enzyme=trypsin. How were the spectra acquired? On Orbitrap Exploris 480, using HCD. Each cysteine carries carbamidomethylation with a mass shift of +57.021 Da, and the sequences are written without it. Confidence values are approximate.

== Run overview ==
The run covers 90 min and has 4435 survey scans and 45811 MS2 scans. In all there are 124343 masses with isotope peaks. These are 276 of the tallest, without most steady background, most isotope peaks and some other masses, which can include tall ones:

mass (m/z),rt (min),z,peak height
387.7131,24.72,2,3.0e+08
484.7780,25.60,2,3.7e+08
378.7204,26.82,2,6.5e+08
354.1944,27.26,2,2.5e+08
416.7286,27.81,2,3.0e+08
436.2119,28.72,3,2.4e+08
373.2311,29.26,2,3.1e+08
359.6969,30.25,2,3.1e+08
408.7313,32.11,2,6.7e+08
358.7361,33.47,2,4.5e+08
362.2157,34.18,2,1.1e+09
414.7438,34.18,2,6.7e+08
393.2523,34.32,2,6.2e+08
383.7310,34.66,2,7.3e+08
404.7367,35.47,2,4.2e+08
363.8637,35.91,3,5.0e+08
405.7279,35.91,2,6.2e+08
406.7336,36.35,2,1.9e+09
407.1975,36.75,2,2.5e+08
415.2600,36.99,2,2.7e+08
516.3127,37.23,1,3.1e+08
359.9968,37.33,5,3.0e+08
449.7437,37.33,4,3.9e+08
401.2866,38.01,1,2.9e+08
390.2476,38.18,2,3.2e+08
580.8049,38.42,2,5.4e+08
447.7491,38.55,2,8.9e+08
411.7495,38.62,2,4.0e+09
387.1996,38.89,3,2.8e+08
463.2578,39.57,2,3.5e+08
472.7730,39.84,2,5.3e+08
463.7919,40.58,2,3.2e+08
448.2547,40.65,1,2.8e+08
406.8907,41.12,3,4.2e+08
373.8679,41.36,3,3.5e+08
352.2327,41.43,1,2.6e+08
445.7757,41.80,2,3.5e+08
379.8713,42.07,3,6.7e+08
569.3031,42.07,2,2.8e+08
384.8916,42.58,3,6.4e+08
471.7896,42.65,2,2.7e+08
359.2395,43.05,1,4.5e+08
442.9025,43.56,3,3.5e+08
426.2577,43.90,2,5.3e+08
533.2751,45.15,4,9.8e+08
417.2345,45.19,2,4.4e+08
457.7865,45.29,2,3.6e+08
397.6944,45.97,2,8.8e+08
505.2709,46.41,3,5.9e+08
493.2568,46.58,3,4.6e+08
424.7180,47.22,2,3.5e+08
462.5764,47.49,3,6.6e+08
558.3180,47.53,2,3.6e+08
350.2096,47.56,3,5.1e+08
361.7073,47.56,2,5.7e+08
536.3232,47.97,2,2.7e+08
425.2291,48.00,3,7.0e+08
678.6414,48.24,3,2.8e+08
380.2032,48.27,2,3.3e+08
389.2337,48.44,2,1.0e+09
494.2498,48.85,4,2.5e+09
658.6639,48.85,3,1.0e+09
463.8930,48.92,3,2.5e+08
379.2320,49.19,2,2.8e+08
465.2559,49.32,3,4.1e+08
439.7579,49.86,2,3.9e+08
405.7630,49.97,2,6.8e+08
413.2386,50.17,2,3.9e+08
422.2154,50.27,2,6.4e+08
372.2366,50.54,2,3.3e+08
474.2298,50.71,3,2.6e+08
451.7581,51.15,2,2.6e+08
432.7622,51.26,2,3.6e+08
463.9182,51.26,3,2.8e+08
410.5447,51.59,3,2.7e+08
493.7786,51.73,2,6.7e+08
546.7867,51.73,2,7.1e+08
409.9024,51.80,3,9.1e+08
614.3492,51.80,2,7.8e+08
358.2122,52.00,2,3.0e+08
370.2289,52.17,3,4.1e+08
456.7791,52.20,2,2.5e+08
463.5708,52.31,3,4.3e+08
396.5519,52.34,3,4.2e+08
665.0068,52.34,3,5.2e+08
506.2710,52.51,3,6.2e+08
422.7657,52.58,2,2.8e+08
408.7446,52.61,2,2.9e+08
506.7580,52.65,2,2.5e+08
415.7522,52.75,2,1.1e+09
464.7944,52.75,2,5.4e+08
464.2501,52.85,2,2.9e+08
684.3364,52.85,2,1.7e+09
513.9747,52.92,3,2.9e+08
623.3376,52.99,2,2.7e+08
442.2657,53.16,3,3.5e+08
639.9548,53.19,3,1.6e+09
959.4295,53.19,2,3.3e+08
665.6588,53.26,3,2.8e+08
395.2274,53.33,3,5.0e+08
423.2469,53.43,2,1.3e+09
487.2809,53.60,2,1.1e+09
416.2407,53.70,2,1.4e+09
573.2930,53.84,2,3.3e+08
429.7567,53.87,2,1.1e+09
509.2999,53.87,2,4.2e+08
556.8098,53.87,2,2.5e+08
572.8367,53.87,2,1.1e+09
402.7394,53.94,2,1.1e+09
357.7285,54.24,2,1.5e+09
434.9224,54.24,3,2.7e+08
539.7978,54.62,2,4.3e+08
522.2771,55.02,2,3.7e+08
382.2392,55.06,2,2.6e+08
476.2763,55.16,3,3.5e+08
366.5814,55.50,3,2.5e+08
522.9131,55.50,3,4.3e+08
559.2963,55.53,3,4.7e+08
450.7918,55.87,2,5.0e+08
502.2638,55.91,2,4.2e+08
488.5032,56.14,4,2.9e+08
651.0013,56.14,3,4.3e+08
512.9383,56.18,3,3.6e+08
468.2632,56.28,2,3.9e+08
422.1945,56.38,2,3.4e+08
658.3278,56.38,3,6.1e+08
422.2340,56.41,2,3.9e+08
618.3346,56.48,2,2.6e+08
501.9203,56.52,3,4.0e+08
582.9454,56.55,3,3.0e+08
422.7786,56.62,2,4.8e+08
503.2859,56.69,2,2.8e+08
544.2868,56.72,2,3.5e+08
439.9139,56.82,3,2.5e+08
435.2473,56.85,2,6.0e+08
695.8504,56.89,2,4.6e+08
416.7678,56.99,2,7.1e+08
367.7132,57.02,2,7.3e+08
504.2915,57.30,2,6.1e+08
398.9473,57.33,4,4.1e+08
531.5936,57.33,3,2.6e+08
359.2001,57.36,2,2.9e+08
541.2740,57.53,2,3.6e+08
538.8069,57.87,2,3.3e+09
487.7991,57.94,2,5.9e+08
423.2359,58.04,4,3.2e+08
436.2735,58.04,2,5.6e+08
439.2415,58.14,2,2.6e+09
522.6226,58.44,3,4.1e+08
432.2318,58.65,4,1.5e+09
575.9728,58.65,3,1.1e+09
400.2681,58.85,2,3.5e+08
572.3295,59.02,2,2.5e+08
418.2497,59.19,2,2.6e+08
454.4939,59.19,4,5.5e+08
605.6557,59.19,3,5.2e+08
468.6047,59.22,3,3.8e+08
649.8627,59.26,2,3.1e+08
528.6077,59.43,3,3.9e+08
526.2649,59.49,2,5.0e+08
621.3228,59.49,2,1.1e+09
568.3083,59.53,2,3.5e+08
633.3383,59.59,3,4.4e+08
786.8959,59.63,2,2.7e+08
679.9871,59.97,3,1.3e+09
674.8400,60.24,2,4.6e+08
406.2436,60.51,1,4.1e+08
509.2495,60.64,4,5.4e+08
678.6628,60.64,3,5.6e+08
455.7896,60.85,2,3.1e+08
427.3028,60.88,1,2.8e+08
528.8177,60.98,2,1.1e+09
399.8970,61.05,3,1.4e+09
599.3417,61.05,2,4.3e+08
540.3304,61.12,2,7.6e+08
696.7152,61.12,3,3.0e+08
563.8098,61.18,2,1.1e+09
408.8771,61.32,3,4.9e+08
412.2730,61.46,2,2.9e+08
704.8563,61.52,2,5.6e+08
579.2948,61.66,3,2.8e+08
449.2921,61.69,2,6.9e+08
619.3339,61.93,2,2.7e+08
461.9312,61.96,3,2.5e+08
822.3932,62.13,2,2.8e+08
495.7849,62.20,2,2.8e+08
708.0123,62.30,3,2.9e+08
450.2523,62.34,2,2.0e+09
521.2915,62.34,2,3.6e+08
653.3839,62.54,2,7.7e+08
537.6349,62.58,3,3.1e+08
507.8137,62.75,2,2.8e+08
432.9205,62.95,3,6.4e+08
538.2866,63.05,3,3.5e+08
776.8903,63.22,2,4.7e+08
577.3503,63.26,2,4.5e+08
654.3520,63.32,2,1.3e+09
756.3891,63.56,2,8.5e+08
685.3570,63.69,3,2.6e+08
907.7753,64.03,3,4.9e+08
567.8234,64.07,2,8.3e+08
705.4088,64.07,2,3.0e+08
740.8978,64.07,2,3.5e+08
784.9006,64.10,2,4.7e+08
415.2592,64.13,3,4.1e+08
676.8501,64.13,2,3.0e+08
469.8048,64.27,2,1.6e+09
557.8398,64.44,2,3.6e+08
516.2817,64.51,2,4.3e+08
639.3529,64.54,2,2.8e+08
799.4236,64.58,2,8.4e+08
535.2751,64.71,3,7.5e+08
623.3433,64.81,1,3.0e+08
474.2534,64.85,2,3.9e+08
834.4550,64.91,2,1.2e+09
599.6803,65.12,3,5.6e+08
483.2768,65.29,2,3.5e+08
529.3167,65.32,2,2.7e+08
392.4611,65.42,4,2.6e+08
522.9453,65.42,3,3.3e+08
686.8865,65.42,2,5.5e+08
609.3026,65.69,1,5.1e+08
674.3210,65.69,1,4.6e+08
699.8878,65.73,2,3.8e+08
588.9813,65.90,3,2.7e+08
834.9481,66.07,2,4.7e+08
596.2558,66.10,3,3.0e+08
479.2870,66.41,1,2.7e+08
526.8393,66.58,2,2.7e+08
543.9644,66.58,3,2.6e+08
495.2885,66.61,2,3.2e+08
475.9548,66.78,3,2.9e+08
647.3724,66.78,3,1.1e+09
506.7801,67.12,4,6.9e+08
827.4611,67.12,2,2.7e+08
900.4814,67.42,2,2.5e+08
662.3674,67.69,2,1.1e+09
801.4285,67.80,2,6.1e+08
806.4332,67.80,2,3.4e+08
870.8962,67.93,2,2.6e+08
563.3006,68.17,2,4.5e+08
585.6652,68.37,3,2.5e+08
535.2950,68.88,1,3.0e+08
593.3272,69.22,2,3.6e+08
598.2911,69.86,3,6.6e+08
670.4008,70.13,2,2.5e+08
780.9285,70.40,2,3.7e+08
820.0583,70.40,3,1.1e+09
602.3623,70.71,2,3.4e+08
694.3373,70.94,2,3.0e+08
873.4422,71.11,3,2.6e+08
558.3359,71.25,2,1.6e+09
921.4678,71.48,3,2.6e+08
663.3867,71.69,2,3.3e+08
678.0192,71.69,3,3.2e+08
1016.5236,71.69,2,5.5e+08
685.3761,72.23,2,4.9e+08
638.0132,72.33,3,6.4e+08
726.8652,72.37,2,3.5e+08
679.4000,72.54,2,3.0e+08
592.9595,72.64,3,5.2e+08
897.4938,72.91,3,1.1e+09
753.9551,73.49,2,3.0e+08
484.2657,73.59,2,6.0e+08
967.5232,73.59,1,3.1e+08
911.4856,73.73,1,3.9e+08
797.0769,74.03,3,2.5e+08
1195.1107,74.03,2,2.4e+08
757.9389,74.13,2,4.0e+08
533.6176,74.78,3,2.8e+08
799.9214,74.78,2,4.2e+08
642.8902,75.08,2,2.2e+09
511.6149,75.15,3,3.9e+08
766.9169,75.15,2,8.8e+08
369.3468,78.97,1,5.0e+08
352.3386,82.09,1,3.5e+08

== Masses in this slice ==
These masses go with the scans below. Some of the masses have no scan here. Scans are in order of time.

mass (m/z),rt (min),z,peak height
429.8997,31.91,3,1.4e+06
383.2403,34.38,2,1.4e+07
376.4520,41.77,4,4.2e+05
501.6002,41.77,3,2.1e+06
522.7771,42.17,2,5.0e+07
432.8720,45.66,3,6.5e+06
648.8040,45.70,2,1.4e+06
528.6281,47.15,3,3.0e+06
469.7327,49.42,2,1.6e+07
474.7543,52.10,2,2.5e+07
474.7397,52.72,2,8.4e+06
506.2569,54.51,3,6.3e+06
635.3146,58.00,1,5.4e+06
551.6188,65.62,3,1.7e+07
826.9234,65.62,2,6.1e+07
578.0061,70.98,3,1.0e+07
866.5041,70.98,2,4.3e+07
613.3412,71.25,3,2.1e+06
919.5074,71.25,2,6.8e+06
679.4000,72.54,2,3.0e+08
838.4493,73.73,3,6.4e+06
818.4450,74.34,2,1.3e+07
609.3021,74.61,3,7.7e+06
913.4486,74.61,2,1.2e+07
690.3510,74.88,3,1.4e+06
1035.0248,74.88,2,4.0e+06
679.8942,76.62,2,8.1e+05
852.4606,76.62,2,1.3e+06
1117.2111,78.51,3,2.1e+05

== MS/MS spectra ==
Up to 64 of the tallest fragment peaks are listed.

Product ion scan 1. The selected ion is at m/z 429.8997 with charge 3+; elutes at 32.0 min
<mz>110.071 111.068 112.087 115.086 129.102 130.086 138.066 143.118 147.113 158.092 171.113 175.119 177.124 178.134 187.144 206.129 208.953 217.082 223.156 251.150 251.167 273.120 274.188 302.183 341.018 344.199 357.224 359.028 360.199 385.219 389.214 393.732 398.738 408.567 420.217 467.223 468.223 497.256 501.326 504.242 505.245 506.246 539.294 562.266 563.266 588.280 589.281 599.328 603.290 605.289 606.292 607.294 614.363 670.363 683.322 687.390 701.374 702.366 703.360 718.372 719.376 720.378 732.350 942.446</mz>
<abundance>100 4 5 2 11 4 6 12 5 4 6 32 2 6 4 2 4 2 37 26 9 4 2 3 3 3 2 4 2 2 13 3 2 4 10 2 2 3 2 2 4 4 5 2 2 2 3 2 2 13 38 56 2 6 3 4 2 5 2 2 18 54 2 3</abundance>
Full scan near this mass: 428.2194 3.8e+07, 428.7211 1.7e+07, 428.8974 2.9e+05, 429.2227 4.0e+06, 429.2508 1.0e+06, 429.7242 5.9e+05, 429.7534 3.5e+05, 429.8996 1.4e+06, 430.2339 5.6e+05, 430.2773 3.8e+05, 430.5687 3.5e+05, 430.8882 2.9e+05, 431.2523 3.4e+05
Peak annotations:
imm R-NH3 112.09
y1-H2O 129.10
y1-NH3 130.09
y1 147.11
a3 357.22
b3 385.22
precursor-CH4SO^3+ 408.57
b5-CH4SO 539.29
b5 603.29
y5 614.36
ID: ERVM[Oxidation]AAVRPDK (confidence 0.40)

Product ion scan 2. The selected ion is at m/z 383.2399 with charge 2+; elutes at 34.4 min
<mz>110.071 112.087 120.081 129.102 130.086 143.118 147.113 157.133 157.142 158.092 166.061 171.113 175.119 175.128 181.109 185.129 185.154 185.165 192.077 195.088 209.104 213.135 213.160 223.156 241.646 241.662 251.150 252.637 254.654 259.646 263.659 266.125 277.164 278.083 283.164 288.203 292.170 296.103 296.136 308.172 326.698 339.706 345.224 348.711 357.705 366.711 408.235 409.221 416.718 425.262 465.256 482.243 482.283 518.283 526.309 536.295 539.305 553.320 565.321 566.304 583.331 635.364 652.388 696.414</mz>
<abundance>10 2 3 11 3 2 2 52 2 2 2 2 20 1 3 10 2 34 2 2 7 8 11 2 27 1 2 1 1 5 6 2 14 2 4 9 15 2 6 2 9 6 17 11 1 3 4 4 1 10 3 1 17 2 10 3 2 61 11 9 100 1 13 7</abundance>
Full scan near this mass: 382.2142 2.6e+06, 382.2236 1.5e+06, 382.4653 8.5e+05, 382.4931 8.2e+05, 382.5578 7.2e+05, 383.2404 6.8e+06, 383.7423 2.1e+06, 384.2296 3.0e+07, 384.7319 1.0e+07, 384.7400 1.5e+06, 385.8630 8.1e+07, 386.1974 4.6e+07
Peak annotations:
imm H 110.07
imm R-NH3 112.09
int VA-CO 143.12
y1-NH3 158.09
int VA 171.11
y1 175.12
int AH-CO 181.11
a2 185.17
int HG 195.09
int AH 209.10
b2 213.16
y4^2+ 241.65
int AHG 266.13
y5^2+ 277.16
y2 288.20
int VAH 308.17
y6^2+ 326.70
y3 345.22
y4-NH3 465.26
y4 482.28
y5-NH3 536.30
y5 553.32
y6-NH3 635.36
y6 652.39
ID: LVAHGIR (confidence 0.95)

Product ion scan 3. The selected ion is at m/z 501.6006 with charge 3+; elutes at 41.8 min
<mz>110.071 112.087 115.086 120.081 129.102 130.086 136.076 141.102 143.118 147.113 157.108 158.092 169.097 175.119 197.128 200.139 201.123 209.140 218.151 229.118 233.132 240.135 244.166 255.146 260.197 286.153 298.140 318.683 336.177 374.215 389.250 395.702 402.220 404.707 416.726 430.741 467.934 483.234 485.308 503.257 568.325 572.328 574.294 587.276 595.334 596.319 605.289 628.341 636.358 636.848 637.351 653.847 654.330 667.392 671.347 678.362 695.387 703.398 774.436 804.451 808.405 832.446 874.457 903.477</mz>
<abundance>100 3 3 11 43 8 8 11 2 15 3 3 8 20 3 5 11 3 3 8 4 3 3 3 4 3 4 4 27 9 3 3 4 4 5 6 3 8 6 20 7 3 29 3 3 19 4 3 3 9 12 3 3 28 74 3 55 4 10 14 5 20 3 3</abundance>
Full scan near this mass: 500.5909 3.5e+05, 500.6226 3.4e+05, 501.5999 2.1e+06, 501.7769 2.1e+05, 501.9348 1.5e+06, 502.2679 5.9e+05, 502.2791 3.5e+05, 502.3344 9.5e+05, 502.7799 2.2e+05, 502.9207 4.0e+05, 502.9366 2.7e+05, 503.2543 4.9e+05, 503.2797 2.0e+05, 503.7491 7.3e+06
Peak annotations:
imm H 110.07
imm R-NH3 112.09
imm Y 136.08
int PA-CO 141.10
y1-H2O 157.11
y1-NH3 158.09
int PA 169.10
y1 175.12
y2-NH3 286.15
int PAE 298.14
y6^2+ 336.18
y3 374.22
y7-H2O^2+ 395.70
y7^2+ 404.71
b6^2+ 416.73
b3 483.23
y4 503.26
a4 568.33
y5 574.29
b4 596.32
a5 667.39
y6 671.35
b5-NH3 678.36
b5 695.39
a6 804.45
y7 808.41
b6 832.45
ID: RYYIVHPAEAQR (confidence 0.99)

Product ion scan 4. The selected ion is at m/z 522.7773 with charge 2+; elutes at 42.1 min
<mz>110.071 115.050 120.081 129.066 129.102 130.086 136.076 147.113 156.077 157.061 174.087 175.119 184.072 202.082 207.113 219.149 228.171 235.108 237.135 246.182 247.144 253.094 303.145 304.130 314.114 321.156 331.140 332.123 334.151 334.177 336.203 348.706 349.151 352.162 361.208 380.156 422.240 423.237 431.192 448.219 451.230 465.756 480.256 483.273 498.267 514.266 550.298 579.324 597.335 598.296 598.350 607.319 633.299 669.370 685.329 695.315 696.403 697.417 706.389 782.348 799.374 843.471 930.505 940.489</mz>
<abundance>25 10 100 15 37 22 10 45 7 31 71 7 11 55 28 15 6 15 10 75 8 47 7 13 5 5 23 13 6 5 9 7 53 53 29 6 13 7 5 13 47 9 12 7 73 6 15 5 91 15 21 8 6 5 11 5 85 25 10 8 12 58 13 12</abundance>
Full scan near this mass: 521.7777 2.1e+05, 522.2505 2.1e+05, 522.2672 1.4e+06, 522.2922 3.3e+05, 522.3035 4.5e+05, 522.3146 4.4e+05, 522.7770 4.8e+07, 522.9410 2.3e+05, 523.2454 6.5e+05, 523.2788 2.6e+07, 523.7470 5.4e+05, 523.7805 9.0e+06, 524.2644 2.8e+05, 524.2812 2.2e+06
Peak annotations:
imm H 110.07
imm F 120.08
y1-H2O 129.10
y1-NH3 130.09
y1 147.11
a2 174.09
b2-H2O 184.07
b2 202.08
int SF-CO 207.11
int FV-CO 219.15
y2-H2O 228.17
int SF 235.11
int VH 237.14
y2 246.18
int FV 247.14
int HD 253.09
a3 321.16
b3-H2O 331.14
b3-NH3 332.12
int SFV 334.18
int VVH 336.20
y6^2+ 348.71
b3 349.15
int VHD 352.16
y3 361.21
y7^2+ 422.24
b4-NH3 431.19
b4 448.22
int VVHD 451.23
y8^2+ 465.76
y4-H2O 480.26
int FVVH 483.27
y4 498.27
precursor-NH3^2+ 514.27
y5-H2O 579.32
y5 597.34
y6 696.40
b7-NH3 782.35
b7 799.37
y7 843.47
y8 930.51
ID: NSFVVHDVK (confidence 0.99)

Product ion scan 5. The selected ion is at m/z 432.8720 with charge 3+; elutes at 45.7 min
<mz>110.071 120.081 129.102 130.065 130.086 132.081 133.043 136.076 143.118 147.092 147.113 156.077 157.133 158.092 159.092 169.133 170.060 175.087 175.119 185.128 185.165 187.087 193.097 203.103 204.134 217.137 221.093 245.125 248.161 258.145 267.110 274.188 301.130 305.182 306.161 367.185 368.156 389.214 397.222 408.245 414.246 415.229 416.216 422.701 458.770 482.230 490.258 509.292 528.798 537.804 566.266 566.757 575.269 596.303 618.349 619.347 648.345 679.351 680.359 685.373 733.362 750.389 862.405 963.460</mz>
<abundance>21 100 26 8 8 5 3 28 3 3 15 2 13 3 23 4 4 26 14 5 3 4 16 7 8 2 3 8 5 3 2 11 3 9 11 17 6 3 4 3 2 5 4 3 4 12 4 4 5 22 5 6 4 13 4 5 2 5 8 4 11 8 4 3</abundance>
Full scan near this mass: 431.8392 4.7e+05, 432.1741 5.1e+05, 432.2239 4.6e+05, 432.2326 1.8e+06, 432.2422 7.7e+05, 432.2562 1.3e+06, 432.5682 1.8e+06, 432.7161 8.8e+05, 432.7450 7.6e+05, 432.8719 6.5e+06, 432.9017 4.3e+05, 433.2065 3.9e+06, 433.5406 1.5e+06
Peak annotations:
imm H 110.07
imm F 120.08
y1-H2O 129.10
y1-NH3 130.09
imm Y 136.08
y1 147.11
imm W 159.09
y2 204.13
int EH 267.11
int HY 301.13
y3 305.18
a2 306.16
y6^2+ 367.19
int TEH 368.16
y4-H2O 415.23
y4-NH3 416.22
y7-H2O^2+ 422.70
y8^2+ 482.23
y9-H2O^2+ 566.27
y9^2+ 575.27
y5 596.30
y6 733.36
y7 862.41
y8 963.46
ID: FWTEHYQTGK (confidence 0.99)

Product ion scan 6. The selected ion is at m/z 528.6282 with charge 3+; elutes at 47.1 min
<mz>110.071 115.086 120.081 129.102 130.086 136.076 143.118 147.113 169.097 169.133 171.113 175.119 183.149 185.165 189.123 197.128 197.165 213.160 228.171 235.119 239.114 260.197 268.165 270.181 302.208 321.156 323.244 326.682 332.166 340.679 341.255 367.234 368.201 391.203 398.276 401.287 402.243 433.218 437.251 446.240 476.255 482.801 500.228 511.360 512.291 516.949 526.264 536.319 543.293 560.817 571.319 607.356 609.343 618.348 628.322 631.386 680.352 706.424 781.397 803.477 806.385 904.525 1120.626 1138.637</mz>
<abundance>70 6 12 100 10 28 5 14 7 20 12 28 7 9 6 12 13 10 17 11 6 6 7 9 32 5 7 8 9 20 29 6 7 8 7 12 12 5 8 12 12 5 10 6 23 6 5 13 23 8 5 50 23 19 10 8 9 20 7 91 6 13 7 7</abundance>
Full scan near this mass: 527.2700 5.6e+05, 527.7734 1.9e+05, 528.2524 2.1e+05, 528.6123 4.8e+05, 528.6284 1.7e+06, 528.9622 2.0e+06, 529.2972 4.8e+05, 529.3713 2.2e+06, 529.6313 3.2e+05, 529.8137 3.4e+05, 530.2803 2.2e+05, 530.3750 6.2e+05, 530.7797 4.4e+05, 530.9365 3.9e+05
Peak annotations:
imm H 110.07
imm Y 136.08
int VA-CO 143.12
b2-NH3 169.10
int PV-CO 169.13
int VA 171.11
y1 175.12
int PV 197.13
int PH 235.12
int HT 239.11
int PVA 268.17
int VAV 270.18
y2-NH3 321.16
b6^2+ 340.68
int PVAV 367.23
b7^2+ 391.20
y7^2+ 402.24
int PPHT 433.22
y3 437.25
b4 446.24
y9-H2O^2+ 512.29
b5-NH3 526.26
y4 536.32
b5 543.29
y10-H2O^2+ 560.82
y5 607.36
y11-H2O^2+ 609.34
y11^2+ 618.35
b6 680.35
y6 706.42
b7 781.40
y7 803.48
y8 904.53
y10-H2O 1120.63
y10 1138.64
ID: KGYPPHTPVAVVYR (confidence 0.99)

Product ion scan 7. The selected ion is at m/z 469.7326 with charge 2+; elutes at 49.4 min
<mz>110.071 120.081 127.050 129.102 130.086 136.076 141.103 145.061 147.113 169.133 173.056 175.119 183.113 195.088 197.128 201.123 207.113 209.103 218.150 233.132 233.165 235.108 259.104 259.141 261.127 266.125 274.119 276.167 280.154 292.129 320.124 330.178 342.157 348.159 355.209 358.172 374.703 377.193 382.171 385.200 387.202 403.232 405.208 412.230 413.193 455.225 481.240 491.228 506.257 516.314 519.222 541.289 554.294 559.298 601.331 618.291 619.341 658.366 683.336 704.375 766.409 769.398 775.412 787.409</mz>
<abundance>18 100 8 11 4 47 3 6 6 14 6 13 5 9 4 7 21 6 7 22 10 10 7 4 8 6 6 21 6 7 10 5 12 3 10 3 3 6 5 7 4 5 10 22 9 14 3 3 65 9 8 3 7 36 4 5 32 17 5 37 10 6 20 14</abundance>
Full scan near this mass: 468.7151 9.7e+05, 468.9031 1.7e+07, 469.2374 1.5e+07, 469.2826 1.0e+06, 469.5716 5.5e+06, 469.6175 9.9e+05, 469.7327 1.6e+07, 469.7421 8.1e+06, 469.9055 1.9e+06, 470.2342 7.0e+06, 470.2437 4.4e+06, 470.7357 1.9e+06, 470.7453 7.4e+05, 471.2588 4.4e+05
Peak annotations:
imm F 120.08
a2 145.06
b2 173.06
y1 175.12
y2-NH3 259.14
y2 276.17
a3 292.13
b3 320.12
y6-H2O^2+ 374.70
y3-H2O 387.20
y3 405.21
y4 506.26
y5-H2O 601.33
y5 619.34
y6 766.41
ID: GDFLTETR (confidence 0.99)
Likely interfering peptide: M[Oxidation]LSGGGVEVFGHAK, 3+, precursor 468.90. Ions: y1 147.11, y2 218.15, b2 261.13, b3 348.16, y3 355.21, y4 412.23, b6 519.22, y5 559.30, b7 618.29, y6 658.37, y7 787.41

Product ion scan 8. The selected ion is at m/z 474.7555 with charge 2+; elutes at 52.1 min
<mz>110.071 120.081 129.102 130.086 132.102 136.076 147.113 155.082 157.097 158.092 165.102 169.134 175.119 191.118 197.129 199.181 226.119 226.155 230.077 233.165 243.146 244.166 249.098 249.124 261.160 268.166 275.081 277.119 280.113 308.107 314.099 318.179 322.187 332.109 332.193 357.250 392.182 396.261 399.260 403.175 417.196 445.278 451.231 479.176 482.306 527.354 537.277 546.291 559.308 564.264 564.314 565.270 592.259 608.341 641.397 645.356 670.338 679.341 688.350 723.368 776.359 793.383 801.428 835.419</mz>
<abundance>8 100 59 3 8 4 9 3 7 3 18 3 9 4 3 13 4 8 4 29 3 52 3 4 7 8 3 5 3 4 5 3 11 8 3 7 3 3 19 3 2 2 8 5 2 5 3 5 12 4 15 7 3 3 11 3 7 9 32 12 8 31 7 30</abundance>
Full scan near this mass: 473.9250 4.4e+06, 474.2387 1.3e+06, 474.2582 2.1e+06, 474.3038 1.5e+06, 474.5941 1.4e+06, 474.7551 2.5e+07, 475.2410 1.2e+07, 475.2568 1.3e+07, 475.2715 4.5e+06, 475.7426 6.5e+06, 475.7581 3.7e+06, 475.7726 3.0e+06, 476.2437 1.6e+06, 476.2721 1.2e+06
Peak annotations:
imm F 120.08
y1-H2O 129.10
y1-NH3 130.09
y1 147.11
y2-H2O 226.16
a2 233.17
b2-H2O 243.15
y2 244.17
int FE-CO 249.12
b2 261.16
int FE 277.12
int ESD-H2O 314.10
int ESD 332.11
y3 357.25
int FESD 479.18
y5 559.31
a5 564.26
b5 592.26
y6-H2O 670.34
y6 688.35
y7 835.42
ID: IFESDLPK (confidence 0.95)

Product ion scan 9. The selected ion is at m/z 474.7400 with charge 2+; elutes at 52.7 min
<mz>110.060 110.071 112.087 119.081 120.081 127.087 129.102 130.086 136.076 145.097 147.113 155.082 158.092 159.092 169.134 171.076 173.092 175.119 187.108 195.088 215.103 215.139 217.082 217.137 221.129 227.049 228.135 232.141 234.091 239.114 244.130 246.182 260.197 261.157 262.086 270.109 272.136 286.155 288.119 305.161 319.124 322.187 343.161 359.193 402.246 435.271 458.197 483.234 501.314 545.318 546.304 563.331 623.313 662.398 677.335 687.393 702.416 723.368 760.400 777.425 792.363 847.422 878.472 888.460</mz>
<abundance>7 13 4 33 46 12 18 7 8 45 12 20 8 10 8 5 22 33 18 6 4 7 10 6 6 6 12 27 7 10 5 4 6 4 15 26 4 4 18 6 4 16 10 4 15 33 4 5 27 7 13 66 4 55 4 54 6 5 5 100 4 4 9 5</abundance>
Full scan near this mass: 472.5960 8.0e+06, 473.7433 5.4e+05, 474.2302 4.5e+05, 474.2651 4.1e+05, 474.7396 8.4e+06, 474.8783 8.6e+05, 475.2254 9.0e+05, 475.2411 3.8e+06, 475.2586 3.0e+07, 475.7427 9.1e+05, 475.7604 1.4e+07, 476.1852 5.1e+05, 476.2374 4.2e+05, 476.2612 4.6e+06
Peak annotations:
imm R-NH3 112.09
y1-NH3 158.09
imm W 159.09
y1 175.12
a2 234.09
b2 262.09
y2-NH3 272.14
y3 402.25
y4 501.31
y5 687.39
y6 847.42
ID: TCWVLNR (confidence 0.98)

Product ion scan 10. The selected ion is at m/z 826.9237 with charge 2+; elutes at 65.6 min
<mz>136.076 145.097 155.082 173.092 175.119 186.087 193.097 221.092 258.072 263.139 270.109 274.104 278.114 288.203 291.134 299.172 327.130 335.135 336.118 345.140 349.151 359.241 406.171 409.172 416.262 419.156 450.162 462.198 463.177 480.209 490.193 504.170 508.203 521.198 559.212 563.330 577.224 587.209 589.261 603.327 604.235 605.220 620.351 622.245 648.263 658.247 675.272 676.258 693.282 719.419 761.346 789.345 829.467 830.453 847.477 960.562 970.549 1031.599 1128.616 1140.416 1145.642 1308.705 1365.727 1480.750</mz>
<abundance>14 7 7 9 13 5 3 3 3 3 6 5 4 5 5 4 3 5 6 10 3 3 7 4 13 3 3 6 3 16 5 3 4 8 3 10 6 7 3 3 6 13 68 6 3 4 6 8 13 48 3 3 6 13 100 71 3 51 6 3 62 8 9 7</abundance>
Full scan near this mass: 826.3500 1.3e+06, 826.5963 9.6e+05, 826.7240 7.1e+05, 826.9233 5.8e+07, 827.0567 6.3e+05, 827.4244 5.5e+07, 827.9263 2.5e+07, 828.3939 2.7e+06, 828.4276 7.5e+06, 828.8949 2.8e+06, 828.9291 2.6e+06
Peak annotations:
imm Y 136.08
a2 145.10
b2-H2O 155.08
b2 173.09
y1 175.12
int NA 186.09
int GY-CO 193.10
int GY 221.09
b3-H2O 270.11
int TDG 274.10
int YN 278.11
y2 288.20
int NAI 299.17
b4-H2O 327.13
int GYN 335.14
int DGY 336.12
b4 345.14
int YNA 349.15
y3 359.24
int GYNA 406.17
y4 416.26
int DGYN 450.16
a5 480.21
b5-H2O 490.19
b5 508.20
y5 563.33
y6-NH3 603.33
b6-H2O 604.24
b6-NH3 605.22
y6 620.35
b6 622.25
b7-H2O 675.27
b7-NH3 676.26
b7 693.28
y7 719.42
b8-NH3 789.35
y8-NH3 830.45
y8 847.48
y9 960.56
y10 1031.60
y11-NH3 1128.62
y11 1145.64
y12 1308.71
y13 1365.73
y14 1480.75
ID: ATDGYNAIQVGFGALR (confidence 0.99)

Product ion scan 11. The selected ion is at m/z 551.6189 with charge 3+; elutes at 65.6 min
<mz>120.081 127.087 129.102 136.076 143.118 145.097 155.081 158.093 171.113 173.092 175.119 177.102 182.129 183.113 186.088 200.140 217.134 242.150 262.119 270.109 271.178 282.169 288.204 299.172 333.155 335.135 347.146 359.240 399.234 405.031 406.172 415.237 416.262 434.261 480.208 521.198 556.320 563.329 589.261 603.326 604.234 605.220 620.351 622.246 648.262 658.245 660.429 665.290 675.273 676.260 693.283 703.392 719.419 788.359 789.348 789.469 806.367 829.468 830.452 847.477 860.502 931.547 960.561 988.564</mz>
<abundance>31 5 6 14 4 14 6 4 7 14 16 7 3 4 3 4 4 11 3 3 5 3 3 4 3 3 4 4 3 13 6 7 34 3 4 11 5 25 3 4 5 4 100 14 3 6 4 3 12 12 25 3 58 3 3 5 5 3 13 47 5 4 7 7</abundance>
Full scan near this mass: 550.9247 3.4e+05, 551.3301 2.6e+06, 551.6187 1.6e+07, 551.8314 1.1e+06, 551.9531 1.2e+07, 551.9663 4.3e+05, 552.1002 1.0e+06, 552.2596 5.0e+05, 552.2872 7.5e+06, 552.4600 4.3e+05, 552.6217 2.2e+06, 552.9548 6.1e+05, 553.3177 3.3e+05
Same neutral mass as scan 10, at another charge and at about the same time. The peaks in common include that scan's y2, y3, y4, y5, y6, y7, y8 and y9.
Peak annotations:
imm F 120.08
imm Y 136.08
a2 145.10
b2-H2O 155.08
y1-NH3 158.09
b2 173.09
y1 175.12
int NA 186.09
int IQ 242.15
int GFG 262.12
b3-H2O 270.11
y2-NH3 271.18
y5^2+ 282.17
y2 288.20
int NAI 299.17
int GFGA 333.16
int GYN 335.14
y3 359.24
y4-NH3 399.23
int GYNA 406.17
y4 416.26
y5 563.33
y6-NH3 603.33
b6-H2O 604.23
b6-NH3 605.22
y6 620.35
b6 622.25
a7 665.29
b7-H2O 675.27
b7-NH3 676.26
b7 693.28
y7 719.42
b8-H2O 788.36
b8-NH3 789.35
b8 806.37
y8-NH3 830.45
y8 847.48
y9 960.56
ID: ATDGYNAIQVGFGALR (confidence 0.99)

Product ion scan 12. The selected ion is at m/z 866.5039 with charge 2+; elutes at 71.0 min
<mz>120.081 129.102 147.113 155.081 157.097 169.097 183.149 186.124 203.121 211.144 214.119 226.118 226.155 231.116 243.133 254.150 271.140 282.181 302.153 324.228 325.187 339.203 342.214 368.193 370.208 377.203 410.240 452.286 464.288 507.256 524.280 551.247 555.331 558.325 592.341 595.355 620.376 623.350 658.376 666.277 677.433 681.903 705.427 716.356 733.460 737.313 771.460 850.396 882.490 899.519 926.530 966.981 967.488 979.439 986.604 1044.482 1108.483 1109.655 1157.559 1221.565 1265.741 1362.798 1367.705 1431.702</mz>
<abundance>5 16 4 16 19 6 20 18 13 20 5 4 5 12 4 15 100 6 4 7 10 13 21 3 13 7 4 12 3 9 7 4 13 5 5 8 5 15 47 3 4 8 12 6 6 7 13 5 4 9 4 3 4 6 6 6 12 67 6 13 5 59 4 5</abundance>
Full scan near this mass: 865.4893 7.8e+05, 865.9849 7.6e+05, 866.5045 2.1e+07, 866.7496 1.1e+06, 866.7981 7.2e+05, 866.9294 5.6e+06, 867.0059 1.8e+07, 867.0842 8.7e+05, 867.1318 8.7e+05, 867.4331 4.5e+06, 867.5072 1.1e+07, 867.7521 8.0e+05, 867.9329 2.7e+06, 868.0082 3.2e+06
Peak annotations:
a2 129.10
y1 147.11
int PG 155.08
b2 157.10
int PA 169.10
int PI-CO 183.15
int VN-CO 186.12
int PI 211.14
int VN 214.12
int VPG 254.15
b3 271.14
int LPA 282.18
int PIQ 339.20
a4 342.21
int NVPG 368.19
b4 370.21
y3 377.20
int VNVP 410.24
int PIQL 452.29
int PGVPI 464.29
b6-NH3 507.26
b6 524.28
y10^2+ 555.33
int PGVPIQ 592.34
a7 595.36
int PIQLPA 620.38
b7 623.35
y6 658.38
y13^2+ 681.90
y7 771.46
y8-NH3 882.49
y8 899.52
y10 1109.66
y12 1265.74
y13 1362.80
ID: GVNVPGVPIQLPAITEK (confidence 0.99)
Likely interfering peptide: MVAPIIEELADEM[Oxidation]AGK, 2+, precursor 866.93. Ions: b2 231.12, b3 302.15, y5 551.25, y6 666.28, y7 737.31, y8 850.40, y9 979.44, y10 1108.48, y11 1221.57, y13 1431.70

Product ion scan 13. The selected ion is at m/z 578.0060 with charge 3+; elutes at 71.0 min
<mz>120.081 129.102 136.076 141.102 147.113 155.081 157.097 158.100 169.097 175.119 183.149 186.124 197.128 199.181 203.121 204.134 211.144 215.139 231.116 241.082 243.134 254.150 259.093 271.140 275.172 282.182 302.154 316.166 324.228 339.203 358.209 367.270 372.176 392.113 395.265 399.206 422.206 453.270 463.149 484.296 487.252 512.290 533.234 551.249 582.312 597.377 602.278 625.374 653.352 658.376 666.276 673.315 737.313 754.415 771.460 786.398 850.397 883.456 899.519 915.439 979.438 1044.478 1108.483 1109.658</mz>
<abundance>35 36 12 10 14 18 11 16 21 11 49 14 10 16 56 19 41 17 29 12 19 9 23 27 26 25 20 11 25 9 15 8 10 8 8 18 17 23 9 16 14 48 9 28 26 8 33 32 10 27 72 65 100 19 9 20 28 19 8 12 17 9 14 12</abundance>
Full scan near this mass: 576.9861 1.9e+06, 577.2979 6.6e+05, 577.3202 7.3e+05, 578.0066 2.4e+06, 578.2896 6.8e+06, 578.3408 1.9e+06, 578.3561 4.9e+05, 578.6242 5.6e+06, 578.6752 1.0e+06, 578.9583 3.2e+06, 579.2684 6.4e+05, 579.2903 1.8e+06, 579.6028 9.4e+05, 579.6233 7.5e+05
Same neutral mass as scan 12, at another charge and at about the same time. Recurring here: scan 12's b2, b3, y1, y6, y7, y8 and y10.
Peak annotations:
a2 129.10
y1 147.11
b2 157.10
b3 271.14
y6 658.38
y7 771.46
y8 899.52
y10 1109.66
ID: GVNVPGVPIQLPAITEK (confidence 0.90)
Likely interfering peptide: MVAPIIEELADEM[Oxidation]AGK, 3+, precursor 578.29. Ions: y2 204.13, b2 231.12, y3 275.17, b3 302.15, b4 399.21, y4 422.21, b5 512.29, y5 551.25, b6 625.37, y6 666.28, y7 737.31, b7 754.42, y8 850.40, b8 883.46, y9 979.44, y10 1108.48

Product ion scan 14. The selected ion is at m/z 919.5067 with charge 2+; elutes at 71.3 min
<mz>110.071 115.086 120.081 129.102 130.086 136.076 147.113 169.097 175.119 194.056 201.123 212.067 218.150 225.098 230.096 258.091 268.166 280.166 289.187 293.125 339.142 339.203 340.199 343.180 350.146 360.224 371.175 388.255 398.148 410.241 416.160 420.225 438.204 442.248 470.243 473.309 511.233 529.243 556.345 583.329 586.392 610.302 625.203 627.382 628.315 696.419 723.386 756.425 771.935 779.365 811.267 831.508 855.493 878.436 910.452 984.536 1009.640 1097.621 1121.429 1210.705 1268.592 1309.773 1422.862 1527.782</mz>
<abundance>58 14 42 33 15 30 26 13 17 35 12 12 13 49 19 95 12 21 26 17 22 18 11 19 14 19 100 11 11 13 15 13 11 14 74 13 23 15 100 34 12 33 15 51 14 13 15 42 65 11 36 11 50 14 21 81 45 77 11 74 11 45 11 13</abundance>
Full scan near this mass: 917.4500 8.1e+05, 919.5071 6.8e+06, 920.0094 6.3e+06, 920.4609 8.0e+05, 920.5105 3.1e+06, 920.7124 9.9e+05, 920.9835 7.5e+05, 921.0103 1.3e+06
Peak annotations:
y1-H2O 129.10
y1-NH3 130.09
y1 147.11
int AP 169.10
y2-NH3 201.12
y2 218.15
int PC-CO 230.10
int PC 258.09
int PAV 268.17
y3 289.19
int APAV 339.20
int PCI 371.18
y4 388.26
b4-H2O 398.15
int PAVAA 410.24
b4 416.16
int PCIV 470.24
b5-H2O 511.23
b5 529.24
y6 556.35
int PCIVL 583.33
b6-H2O 610.30
y7 627.38
b6 628.32
b7-H2O 723.39
y8 756.43
y9 855.49
y10 984.54
y11 1097.62
y12 1210.71
y13 1309.77
y14 1422.86
ID: SAPCIVLLEVEAPAVAAK (confidence 0.99)

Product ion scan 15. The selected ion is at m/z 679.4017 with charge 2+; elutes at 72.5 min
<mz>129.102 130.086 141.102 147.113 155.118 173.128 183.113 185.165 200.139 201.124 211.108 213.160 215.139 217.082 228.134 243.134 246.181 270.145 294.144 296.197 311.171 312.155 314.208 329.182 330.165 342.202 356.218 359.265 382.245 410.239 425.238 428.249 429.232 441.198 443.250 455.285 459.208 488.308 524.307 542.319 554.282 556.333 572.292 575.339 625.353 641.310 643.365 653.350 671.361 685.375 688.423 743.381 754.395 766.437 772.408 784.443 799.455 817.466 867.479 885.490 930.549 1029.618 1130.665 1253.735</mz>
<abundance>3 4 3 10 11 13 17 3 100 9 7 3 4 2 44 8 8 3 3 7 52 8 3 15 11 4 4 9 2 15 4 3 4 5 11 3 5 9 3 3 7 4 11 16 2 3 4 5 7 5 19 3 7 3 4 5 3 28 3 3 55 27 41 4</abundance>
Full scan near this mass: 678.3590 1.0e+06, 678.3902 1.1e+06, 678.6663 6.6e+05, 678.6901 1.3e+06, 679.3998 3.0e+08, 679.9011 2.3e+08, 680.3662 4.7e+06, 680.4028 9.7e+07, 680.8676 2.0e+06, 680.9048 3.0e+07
Peak annotations:
y1-H2O 129.10
y1-NH3 130.09
y1 147.11
int TV-CO 173.13
int TV-H2O 183.11
int VL-CO 185.17
a2 200.14
int TV 201.12
b2-NH3 211.11
int VL 213.16
int LT 215.14
int SE 217.08
b2 228.13
int LE 243.13
y2 246.18
int LTV-H2O 296.20
b3-H2O 311.17
b3-NH3 312.16
int LTV 314.21
b3 329.18
int ELS 330.17
int VLE 342.20
int LEL 356.22
y3 359.27
b4-H2O 410.24
b4 428.25
int SELV 429.23
int TVLE 443.25
int VLEL 455.29
int ELSE 459.21
y4 488.31
b5-NH3 524.31
y5 575.34
b6-NH3 653.35
y6 688.42
b7-NH3 766.44
y7-H2O 799.46
y7 817.47
y8 930.55
y9 1029.62
y10 1130.67
ID: NLTVLELSELVK (confidence 0.99)

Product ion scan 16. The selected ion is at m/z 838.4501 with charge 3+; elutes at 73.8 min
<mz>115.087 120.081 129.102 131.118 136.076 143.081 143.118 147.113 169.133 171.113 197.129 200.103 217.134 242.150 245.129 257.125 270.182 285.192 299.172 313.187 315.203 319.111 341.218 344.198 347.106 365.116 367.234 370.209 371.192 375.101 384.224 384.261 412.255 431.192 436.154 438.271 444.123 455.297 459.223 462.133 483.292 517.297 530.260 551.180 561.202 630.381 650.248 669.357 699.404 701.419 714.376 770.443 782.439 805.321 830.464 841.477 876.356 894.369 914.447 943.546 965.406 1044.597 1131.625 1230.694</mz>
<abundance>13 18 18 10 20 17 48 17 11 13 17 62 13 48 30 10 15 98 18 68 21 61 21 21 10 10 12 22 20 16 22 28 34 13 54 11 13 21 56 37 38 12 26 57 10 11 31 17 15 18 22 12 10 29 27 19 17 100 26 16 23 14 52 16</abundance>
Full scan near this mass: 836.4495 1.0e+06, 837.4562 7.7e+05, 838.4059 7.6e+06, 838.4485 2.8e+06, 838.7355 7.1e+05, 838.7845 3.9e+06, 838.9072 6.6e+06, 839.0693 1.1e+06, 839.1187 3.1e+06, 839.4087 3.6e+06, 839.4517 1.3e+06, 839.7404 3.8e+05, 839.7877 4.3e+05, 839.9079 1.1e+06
Peak annotations:
y1-H2O 129.10
y1 147.11
b2 242.15
b3 371.19
y4 517.30
y5 630.38
y6 701.42
y7 830.46
b8 914.45
y8 943.55
y9 1044.60
y10 1131.63
y11 1230.69
ID: IQEETLAELQQVSTLEALQELK (confidence 0.99)

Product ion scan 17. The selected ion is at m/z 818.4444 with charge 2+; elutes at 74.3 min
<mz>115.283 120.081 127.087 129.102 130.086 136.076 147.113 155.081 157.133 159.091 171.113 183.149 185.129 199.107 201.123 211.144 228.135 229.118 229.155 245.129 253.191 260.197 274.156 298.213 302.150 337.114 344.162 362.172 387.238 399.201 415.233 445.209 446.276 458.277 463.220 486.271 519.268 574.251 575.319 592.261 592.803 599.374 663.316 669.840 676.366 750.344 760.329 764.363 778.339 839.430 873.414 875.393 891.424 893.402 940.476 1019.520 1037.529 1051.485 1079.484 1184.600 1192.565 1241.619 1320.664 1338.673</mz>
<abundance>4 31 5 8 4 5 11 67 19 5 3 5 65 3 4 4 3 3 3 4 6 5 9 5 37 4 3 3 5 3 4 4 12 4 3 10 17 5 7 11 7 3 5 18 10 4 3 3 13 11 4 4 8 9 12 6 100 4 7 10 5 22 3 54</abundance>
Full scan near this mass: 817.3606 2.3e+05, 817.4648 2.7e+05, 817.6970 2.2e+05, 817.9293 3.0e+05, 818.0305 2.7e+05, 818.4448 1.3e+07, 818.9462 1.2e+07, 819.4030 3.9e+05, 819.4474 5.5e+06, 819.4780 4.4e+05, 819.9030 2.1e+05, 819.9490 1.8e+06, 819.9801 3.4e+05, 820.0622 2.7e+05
Peak annotations:
imm F 120.08
int PG-CO 127.09
y1-H2O 129.10
y1-NH3 130.09
imm Y 136.08
y1 147.11
int PG 155.08
a2 157.13
imm W 159.09
int PT-CO 171.11
int IP-CO 183.15
b2 185.13
int PT 199.11
int IP 211.14
int FP 245.13
y2 260.20
b3 298.21
int PGF 302.15
int PTY-H2O 344.16
int PTY 362.17
int PGFP 399.20
int IPGF 415.23
y3 446.28
int PTYT 463.22
y8^2+ 519.27
y4 575.32
int PTYTE 592.26
y9^2+ 592.80
int PGFPTY 663.32
y11^2+ 669.84
y5 676.37
int PTYTEW 778.34
y6 839.43
y7 940.48
y8-H2O 1019.52
y8 1037.53
y9 1184.60
y10 1241.62
y11-H2O 1320.66
y11 1338.67
ID: IAIPGFPTYTEWLK (confidence 0.99)

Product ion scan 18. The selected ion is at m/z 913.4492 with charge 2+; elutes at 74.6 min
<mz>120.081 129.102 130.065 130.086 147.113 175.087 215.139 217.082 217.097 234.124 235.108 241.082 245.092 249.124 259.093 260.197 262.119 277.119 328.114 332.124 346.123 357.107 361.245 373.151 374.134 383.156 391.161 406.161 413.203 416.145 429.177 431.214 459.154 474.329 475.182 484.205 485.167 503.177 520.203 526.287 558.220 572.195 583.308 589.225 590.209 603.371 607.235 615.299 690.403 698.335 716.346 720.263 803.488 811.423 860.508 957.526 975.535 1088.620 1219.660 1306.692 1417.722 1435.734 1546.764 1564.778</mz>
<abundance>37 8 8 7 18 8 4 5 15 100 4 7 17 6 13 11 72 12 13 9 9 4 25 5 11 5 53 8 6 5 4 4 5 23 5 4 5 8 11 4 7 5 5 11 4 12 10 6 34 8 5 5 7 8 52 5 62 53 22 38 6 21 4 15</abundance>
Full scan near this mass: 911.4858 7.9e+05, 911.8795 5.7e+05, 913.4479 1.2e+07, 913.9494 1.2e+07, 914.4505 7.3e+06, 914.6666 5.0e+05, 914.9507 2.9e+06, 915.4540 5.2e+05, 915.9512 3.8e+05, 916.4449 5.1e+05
Peak annotations:
imm F 120.08
y1-H2O 129.10
y1-NH3 130.09
y1 147.11
int LT 215.14
int ES 217.08
a2 234.12
int EE-H2O 241.08
b2-NH3 245.09
int FE-CO 249.12
int EE 259.09
y2 260.20
b2 262.12
int FE 277.12
int EES-H2O 328.11
int EES 346.12
y3 361.25
b3-H2O 373.15
b3-NH3 374.13
b3 391.16
int FEE 406.16
int SELT 431.21
y4 474.33
b4-NH3 503.18
b4 520.20
b5-H2O 589.23
b5-NH3 590.21
y5 603.37
b5 607.24
y6 690.40
b6-H2O 720.26
y7 803.49
y8 860.51
y9-H2O 957.53
y9 975.54
y10 1088.62
y11 1219.66
y12 1306.69
y13-H2O 1417.72
y13 1435.73
y14-H2O 1546.76
y14 1564.78
ID: NFEESMLDGLSELTIK (confidence 0.99)

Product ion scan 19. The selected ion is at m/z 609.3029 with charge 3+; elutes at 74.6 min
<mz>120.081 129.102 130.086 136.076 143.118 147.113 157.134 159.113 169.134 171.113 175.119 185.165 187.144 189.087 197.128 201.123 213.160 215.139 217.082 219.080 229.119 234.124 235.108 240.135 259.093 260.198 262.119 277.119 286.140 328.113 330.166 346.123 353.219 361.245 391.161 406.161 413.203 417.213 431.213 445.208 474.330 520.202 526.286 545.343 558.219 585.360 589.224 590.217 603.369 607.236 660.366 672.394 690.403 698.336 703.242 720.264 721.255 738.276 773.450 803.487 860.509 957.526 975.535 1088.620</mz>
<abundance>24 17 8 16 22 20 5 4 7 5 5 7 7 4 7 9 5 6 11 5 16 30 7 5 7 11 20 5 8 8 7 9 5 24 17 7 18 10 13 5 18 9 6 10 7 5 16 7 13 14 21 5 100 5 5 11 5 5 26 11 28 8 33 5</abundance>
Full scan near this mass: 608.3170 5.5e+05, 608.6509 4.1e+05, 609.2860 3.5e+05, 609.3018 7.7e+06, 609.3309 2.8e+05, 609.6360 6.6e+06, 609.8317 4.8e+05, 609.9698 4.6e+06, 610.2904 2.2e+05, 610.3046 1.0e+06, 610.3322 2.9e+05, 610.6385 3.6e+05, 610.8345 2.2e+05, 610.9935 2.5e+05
The same neutral mass as scan 18, in a different charge state and at about the same time. The peaks in common include scan 18's y3, y4, y5, y6, y7, y8, y9 and y10.
Peak annotations:
imm F 120.08
y1-H2O 129.10
y1-NH3 130.09
int GL-CO 143.12
y1 147.11
int GL 171.11
int LT-CO 187.14
int ES-CO 189.09
int LT-H2O 197.13
int LS 201.12
int LT 215.14
int ES 217.08
int SM 219.08
int LD 229.12
a2 234.12
int EE 259.09
y2 260.20
b2 262.12
int FE 277.12
int LDG 286.14
int EES-H2O 328.11
int LSE 330.17
int EES 346.12
y3 361.25
b3 391.16
int FEE 406.16
int SELT 431.21
y4 474.33
b4 520.20
y5-H2O 585.36
b5-H2O 589.22
y5 603.37
b5 607.24
y6-H2O 672.39
y6 690.40
b6-H2O 720.26
b6-NH3 721.26
b6 738.28
y7 803.49
y8 860.51
y9-H2O 957.53
y9 975.54
y10 1088.62
ID: NFEESMLDGLSELTIK (confidence 0.99)

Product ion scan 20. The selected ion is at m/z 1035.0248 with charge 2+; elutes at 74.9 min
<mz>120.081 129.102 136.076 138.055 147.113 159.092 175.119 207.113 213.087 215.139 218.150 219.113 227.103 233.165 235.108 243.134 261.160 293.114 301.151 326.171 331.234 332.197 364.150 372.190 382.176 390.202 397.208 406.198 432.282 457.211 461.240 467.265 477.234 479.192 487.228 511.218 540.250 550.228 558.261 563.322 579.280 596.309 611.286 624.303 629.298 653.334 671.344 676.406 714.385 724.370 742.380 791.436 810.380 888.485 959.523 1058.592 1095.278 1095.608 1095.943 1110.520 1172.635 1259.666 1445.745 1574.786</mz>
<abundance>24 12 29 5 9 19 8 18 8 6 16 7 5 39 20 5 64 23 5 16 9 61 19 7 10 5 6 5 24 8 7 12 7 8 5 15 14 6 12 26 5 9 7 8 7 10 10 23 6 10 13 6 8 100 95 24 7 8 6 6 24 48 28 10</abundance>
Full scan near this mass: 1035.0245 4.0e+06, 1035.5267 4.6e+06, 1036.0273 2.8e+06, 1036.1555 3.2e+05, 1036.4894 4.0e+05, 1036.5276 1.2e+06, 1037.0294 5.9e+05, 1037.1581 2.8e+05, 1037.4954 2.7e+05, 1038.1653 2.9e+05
Peak annotations:
imm F 120.08
y1-H2O 129.10
imm Y 136.08
y1 147.11
imm W 159.09
int AY-CO 207.11
int PD 213.09
int TL 215.14
y2 218.15
int FA 219.11
a2 233.17
int AY 235.11
b2 261.16
int YE 293.11
int SNV 301.15
int PDI 326.17
y3 331.23
b3 332.20
int AYE 364.15
int SNVA 372.19
int FAY 382.18
int APDI 397.21
y4 432.28
int PDIM 457.21
int YEW 479.19
int WSNV 487.23
int FAYE 511.22
int AYEW 550.23
int PDIMT 558.26
y5 563.32
a5 596.31
b5 624.30
int PDIMTL 671.34
y6 676.41
y7 791.44
b6 810.38
y8 888.49
y9 959.52
y10 1058.59
b9 1110.52
y11 1172.64
y12 1259.67
y13 1445.75
y14 1574.79
ID: LFAYEWSNVAPDIMTLAK (confidence 0.99)

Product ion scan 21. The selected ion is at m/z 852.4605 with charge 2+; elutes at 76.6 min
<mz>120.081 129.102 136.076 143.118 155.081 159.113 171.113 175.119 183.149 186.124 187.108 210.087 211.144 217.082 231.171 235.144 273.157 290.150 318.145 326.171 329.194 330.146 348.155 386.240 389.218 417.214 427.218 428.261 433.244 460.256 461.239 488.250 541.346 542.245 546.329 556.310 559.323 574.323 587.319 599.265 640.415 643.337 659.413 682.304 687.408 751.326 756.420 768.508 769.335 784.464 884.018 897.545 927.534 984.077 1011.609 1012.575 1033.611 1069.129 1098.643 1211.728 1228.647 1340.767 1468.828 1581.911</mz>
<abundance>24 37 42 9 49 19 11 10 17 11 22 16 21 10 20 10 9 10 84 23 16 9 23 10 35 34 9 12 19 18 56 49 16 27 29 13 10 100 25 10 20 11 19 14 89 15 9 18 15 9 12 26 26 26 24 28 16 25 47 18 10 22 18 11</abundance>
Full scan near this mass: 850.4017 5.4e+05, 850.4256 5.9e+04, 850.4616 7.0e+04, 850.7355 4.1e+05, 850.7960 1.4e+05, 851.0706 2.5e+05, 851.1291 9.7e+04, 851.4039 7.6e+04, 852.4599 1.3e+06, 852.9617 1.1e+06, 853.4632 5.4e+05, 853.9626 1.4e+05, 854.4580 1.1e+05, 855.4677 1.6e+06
Peak annotations:
imm Y 136.08
a2 183.15
b2 211.14
y2 231.17
int PID 326.17
int PSY-H2O 330.15
int PSY 348.16
int PIDT 427.22
a4 433.24
b4 461.24
int PIDTD 542.25
a5 546.33
b5-H2O 556.31
b5 574.32
int PIDTDG 599.27
a6 659.41
b6 687.41
b7 784.46
b8 897.55
b9 1012.58
b11 1228.65
ID: IPSYILPIDTDGTSVL (confidence 0.99)

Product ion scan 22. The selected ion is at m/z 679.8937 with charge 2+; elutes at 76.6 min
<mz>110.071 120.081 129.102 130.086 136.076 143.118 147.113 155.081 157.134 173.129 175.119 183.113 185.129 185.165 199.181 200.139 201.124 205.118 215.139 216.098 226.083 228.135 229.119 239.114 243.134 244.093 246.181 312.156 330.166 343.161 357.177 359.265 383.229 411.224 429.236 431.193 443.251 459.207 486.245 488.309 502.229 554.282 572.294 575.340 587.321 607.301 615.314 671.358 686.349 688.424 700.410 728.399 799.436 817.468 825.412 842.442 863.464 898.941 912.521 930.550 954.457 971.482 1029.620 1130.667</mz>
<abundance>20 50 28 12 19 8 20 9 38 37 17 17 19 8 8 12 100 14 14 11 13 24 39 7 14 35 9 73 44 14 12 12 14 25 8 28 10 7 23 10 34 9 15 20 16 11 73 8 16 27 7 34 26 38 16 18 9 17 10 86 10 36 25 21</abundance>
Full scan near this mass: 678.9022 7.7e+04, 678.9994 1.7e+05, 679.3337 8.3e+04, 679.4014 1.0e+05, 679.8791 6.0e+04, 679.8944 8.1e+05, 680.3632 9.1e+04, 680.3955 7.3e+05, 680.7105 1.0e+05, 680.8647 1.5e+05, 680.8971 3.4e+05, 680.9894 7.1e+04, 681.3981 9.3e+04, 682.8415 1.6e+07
Compared with scan 15, this peptide measures about 0.98 Da heavier. Recurring here: scan 15's y3, y4, y5, y6, y7, y8, y9 and y10. Moved by the same mass: scan 15's b2 to 229.12, b3 to 330.17, b4 to 429.24.
Peak annotations:
y1-H2O 129.10
y1-NH3 130.09
y1 147.11
a2 201.12
b2 229.12
y2 246.18
b3-H2O 312.16
b3 330.17
y3 359.27
b4-H2O 411.22
b4 429.24
int TVLE 443.25
int ELSE 459.21
y4 488.31
y5 575.34
b6 671.36
y6 688.42
y7 817.47
y8 930.55
y9 1029.62
y10 1130.67
ID: N[Deamidated]LTVLELSELVK (confidence 0.98)

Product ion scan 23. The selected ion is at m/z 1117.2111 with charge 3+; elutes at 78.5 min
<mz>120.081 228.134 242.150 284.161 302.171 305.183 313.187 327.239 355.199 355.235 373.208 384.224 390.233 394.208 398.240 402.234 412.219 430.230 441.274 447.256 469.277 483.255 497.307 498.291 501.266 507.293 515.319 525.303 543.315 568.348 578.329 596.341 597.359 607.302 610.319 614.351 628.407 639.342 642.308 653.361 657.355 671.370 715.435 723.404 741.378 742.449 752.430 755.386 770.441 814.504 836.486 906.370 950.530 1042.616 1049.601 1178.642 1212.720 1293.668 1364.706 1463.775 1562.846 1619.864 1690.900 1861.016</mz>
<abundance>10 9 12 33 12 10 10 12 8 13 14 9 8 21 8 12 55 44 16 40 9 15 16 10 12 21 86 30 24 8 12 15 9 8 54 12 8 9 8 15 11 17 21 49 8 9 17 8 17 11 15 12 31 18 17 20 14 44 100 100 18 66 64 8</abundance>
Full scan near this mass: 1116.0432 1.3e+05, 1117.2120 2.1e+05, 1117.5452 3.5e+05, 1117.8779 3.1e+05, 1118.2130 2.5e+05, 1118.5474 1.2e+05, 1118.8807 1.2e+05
Peak annotations:
imm F 120.08
y3 305.18
y5-H2O 497.31
y5-NH3 498.29
y5 515.32
y6 628.41
y7 715.44
y8 814.50
b8 906.37
y10 1042.62
y12 1212.72
ID: MQDM[Oxidation]GLDVGPGDFAENLTTEGIDLVSLPLGTK (confidence 0.85) / M[Oxidation]QDMGLDVGPGDFAENLTTEGIDLVSLPLGTK (confidence 0.05)
The fragments leave the site open.
Likely interfering peptide: STLAGIAGVVADEVNILYGGSVK, 2+, precursor 1117.11. Ions: b3 302.17, b4 373.21, y4 390.23, b5 430.23, y5 447.26, b6 543.32, y6 610.32, b7 614.35, b8 671.37, y7 723.40, b9 770.44, y8 836.49, y9 950.53, y10 1049.60, y11 1178.64, y12 1293.67, y13 1364.71, y14 1463.78, y15 1562.85, y16 1619.86, y17 1690.90, y19 1861.02

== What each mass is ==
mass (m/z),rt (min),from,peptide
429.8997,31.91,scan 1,ERVM[Oxidation]AAVRPDK (only a guess)
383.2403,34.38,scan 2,LVAHGIR
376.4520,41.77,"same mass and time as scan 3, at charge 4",RYYIVHPAEAQR
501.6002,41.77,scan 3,RYYIVHPAEAQR
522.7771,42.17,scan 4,NSFVVHDVK
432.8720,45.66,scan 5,FWTEHYQTGK
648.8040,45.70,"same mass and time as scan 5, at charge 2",FWTEHYQTGK
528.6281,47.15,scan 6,KGYPPHTPVAVVYR
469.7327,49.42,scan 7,GDFLTETR
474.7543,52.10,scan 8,IFESDLPK
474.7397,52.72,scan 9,TCWVLNR
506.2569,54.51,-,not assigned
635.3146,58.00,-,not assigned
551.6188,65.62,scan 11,ATDGYNAIQVGFGALR
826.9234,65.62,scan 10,ATDGYNAIQVGFGALR
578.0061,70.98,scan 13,GVNVPGVPIQLPAITEK
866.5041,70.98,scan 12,GVNVPGVPIQLPAITEK
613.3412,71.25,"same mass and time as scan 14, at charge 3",SAPCIVLLEVEAPAVAAK
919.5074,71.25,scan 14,SAPCIVLLEVEAPAVAAK
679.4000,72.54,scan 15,NLTVLELSELVK
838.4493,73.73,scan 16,IQEETLAELQQVSTLEALQELK
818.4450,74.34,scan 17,IAIPGFPTYTEWLK
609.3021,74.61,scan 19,NFEESMLDGLSELTIK
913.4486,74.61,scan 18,NFEESMLDGLSELTIK
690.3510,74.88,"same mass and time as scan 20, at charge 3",LFAYEWSNVAPDIMTLAK
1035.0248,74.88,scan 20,LFAYEWSNVAPDIMTLAK
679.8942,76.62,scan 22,N[Deamidated]LTVLELSELVK
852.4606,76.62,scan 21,IPSYILPIDTDGTSVL
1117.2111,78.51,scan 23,MQDM[Oxidation]GLDVGPGDFAENLTTEGIDLVSLPLGTK (site uncertain)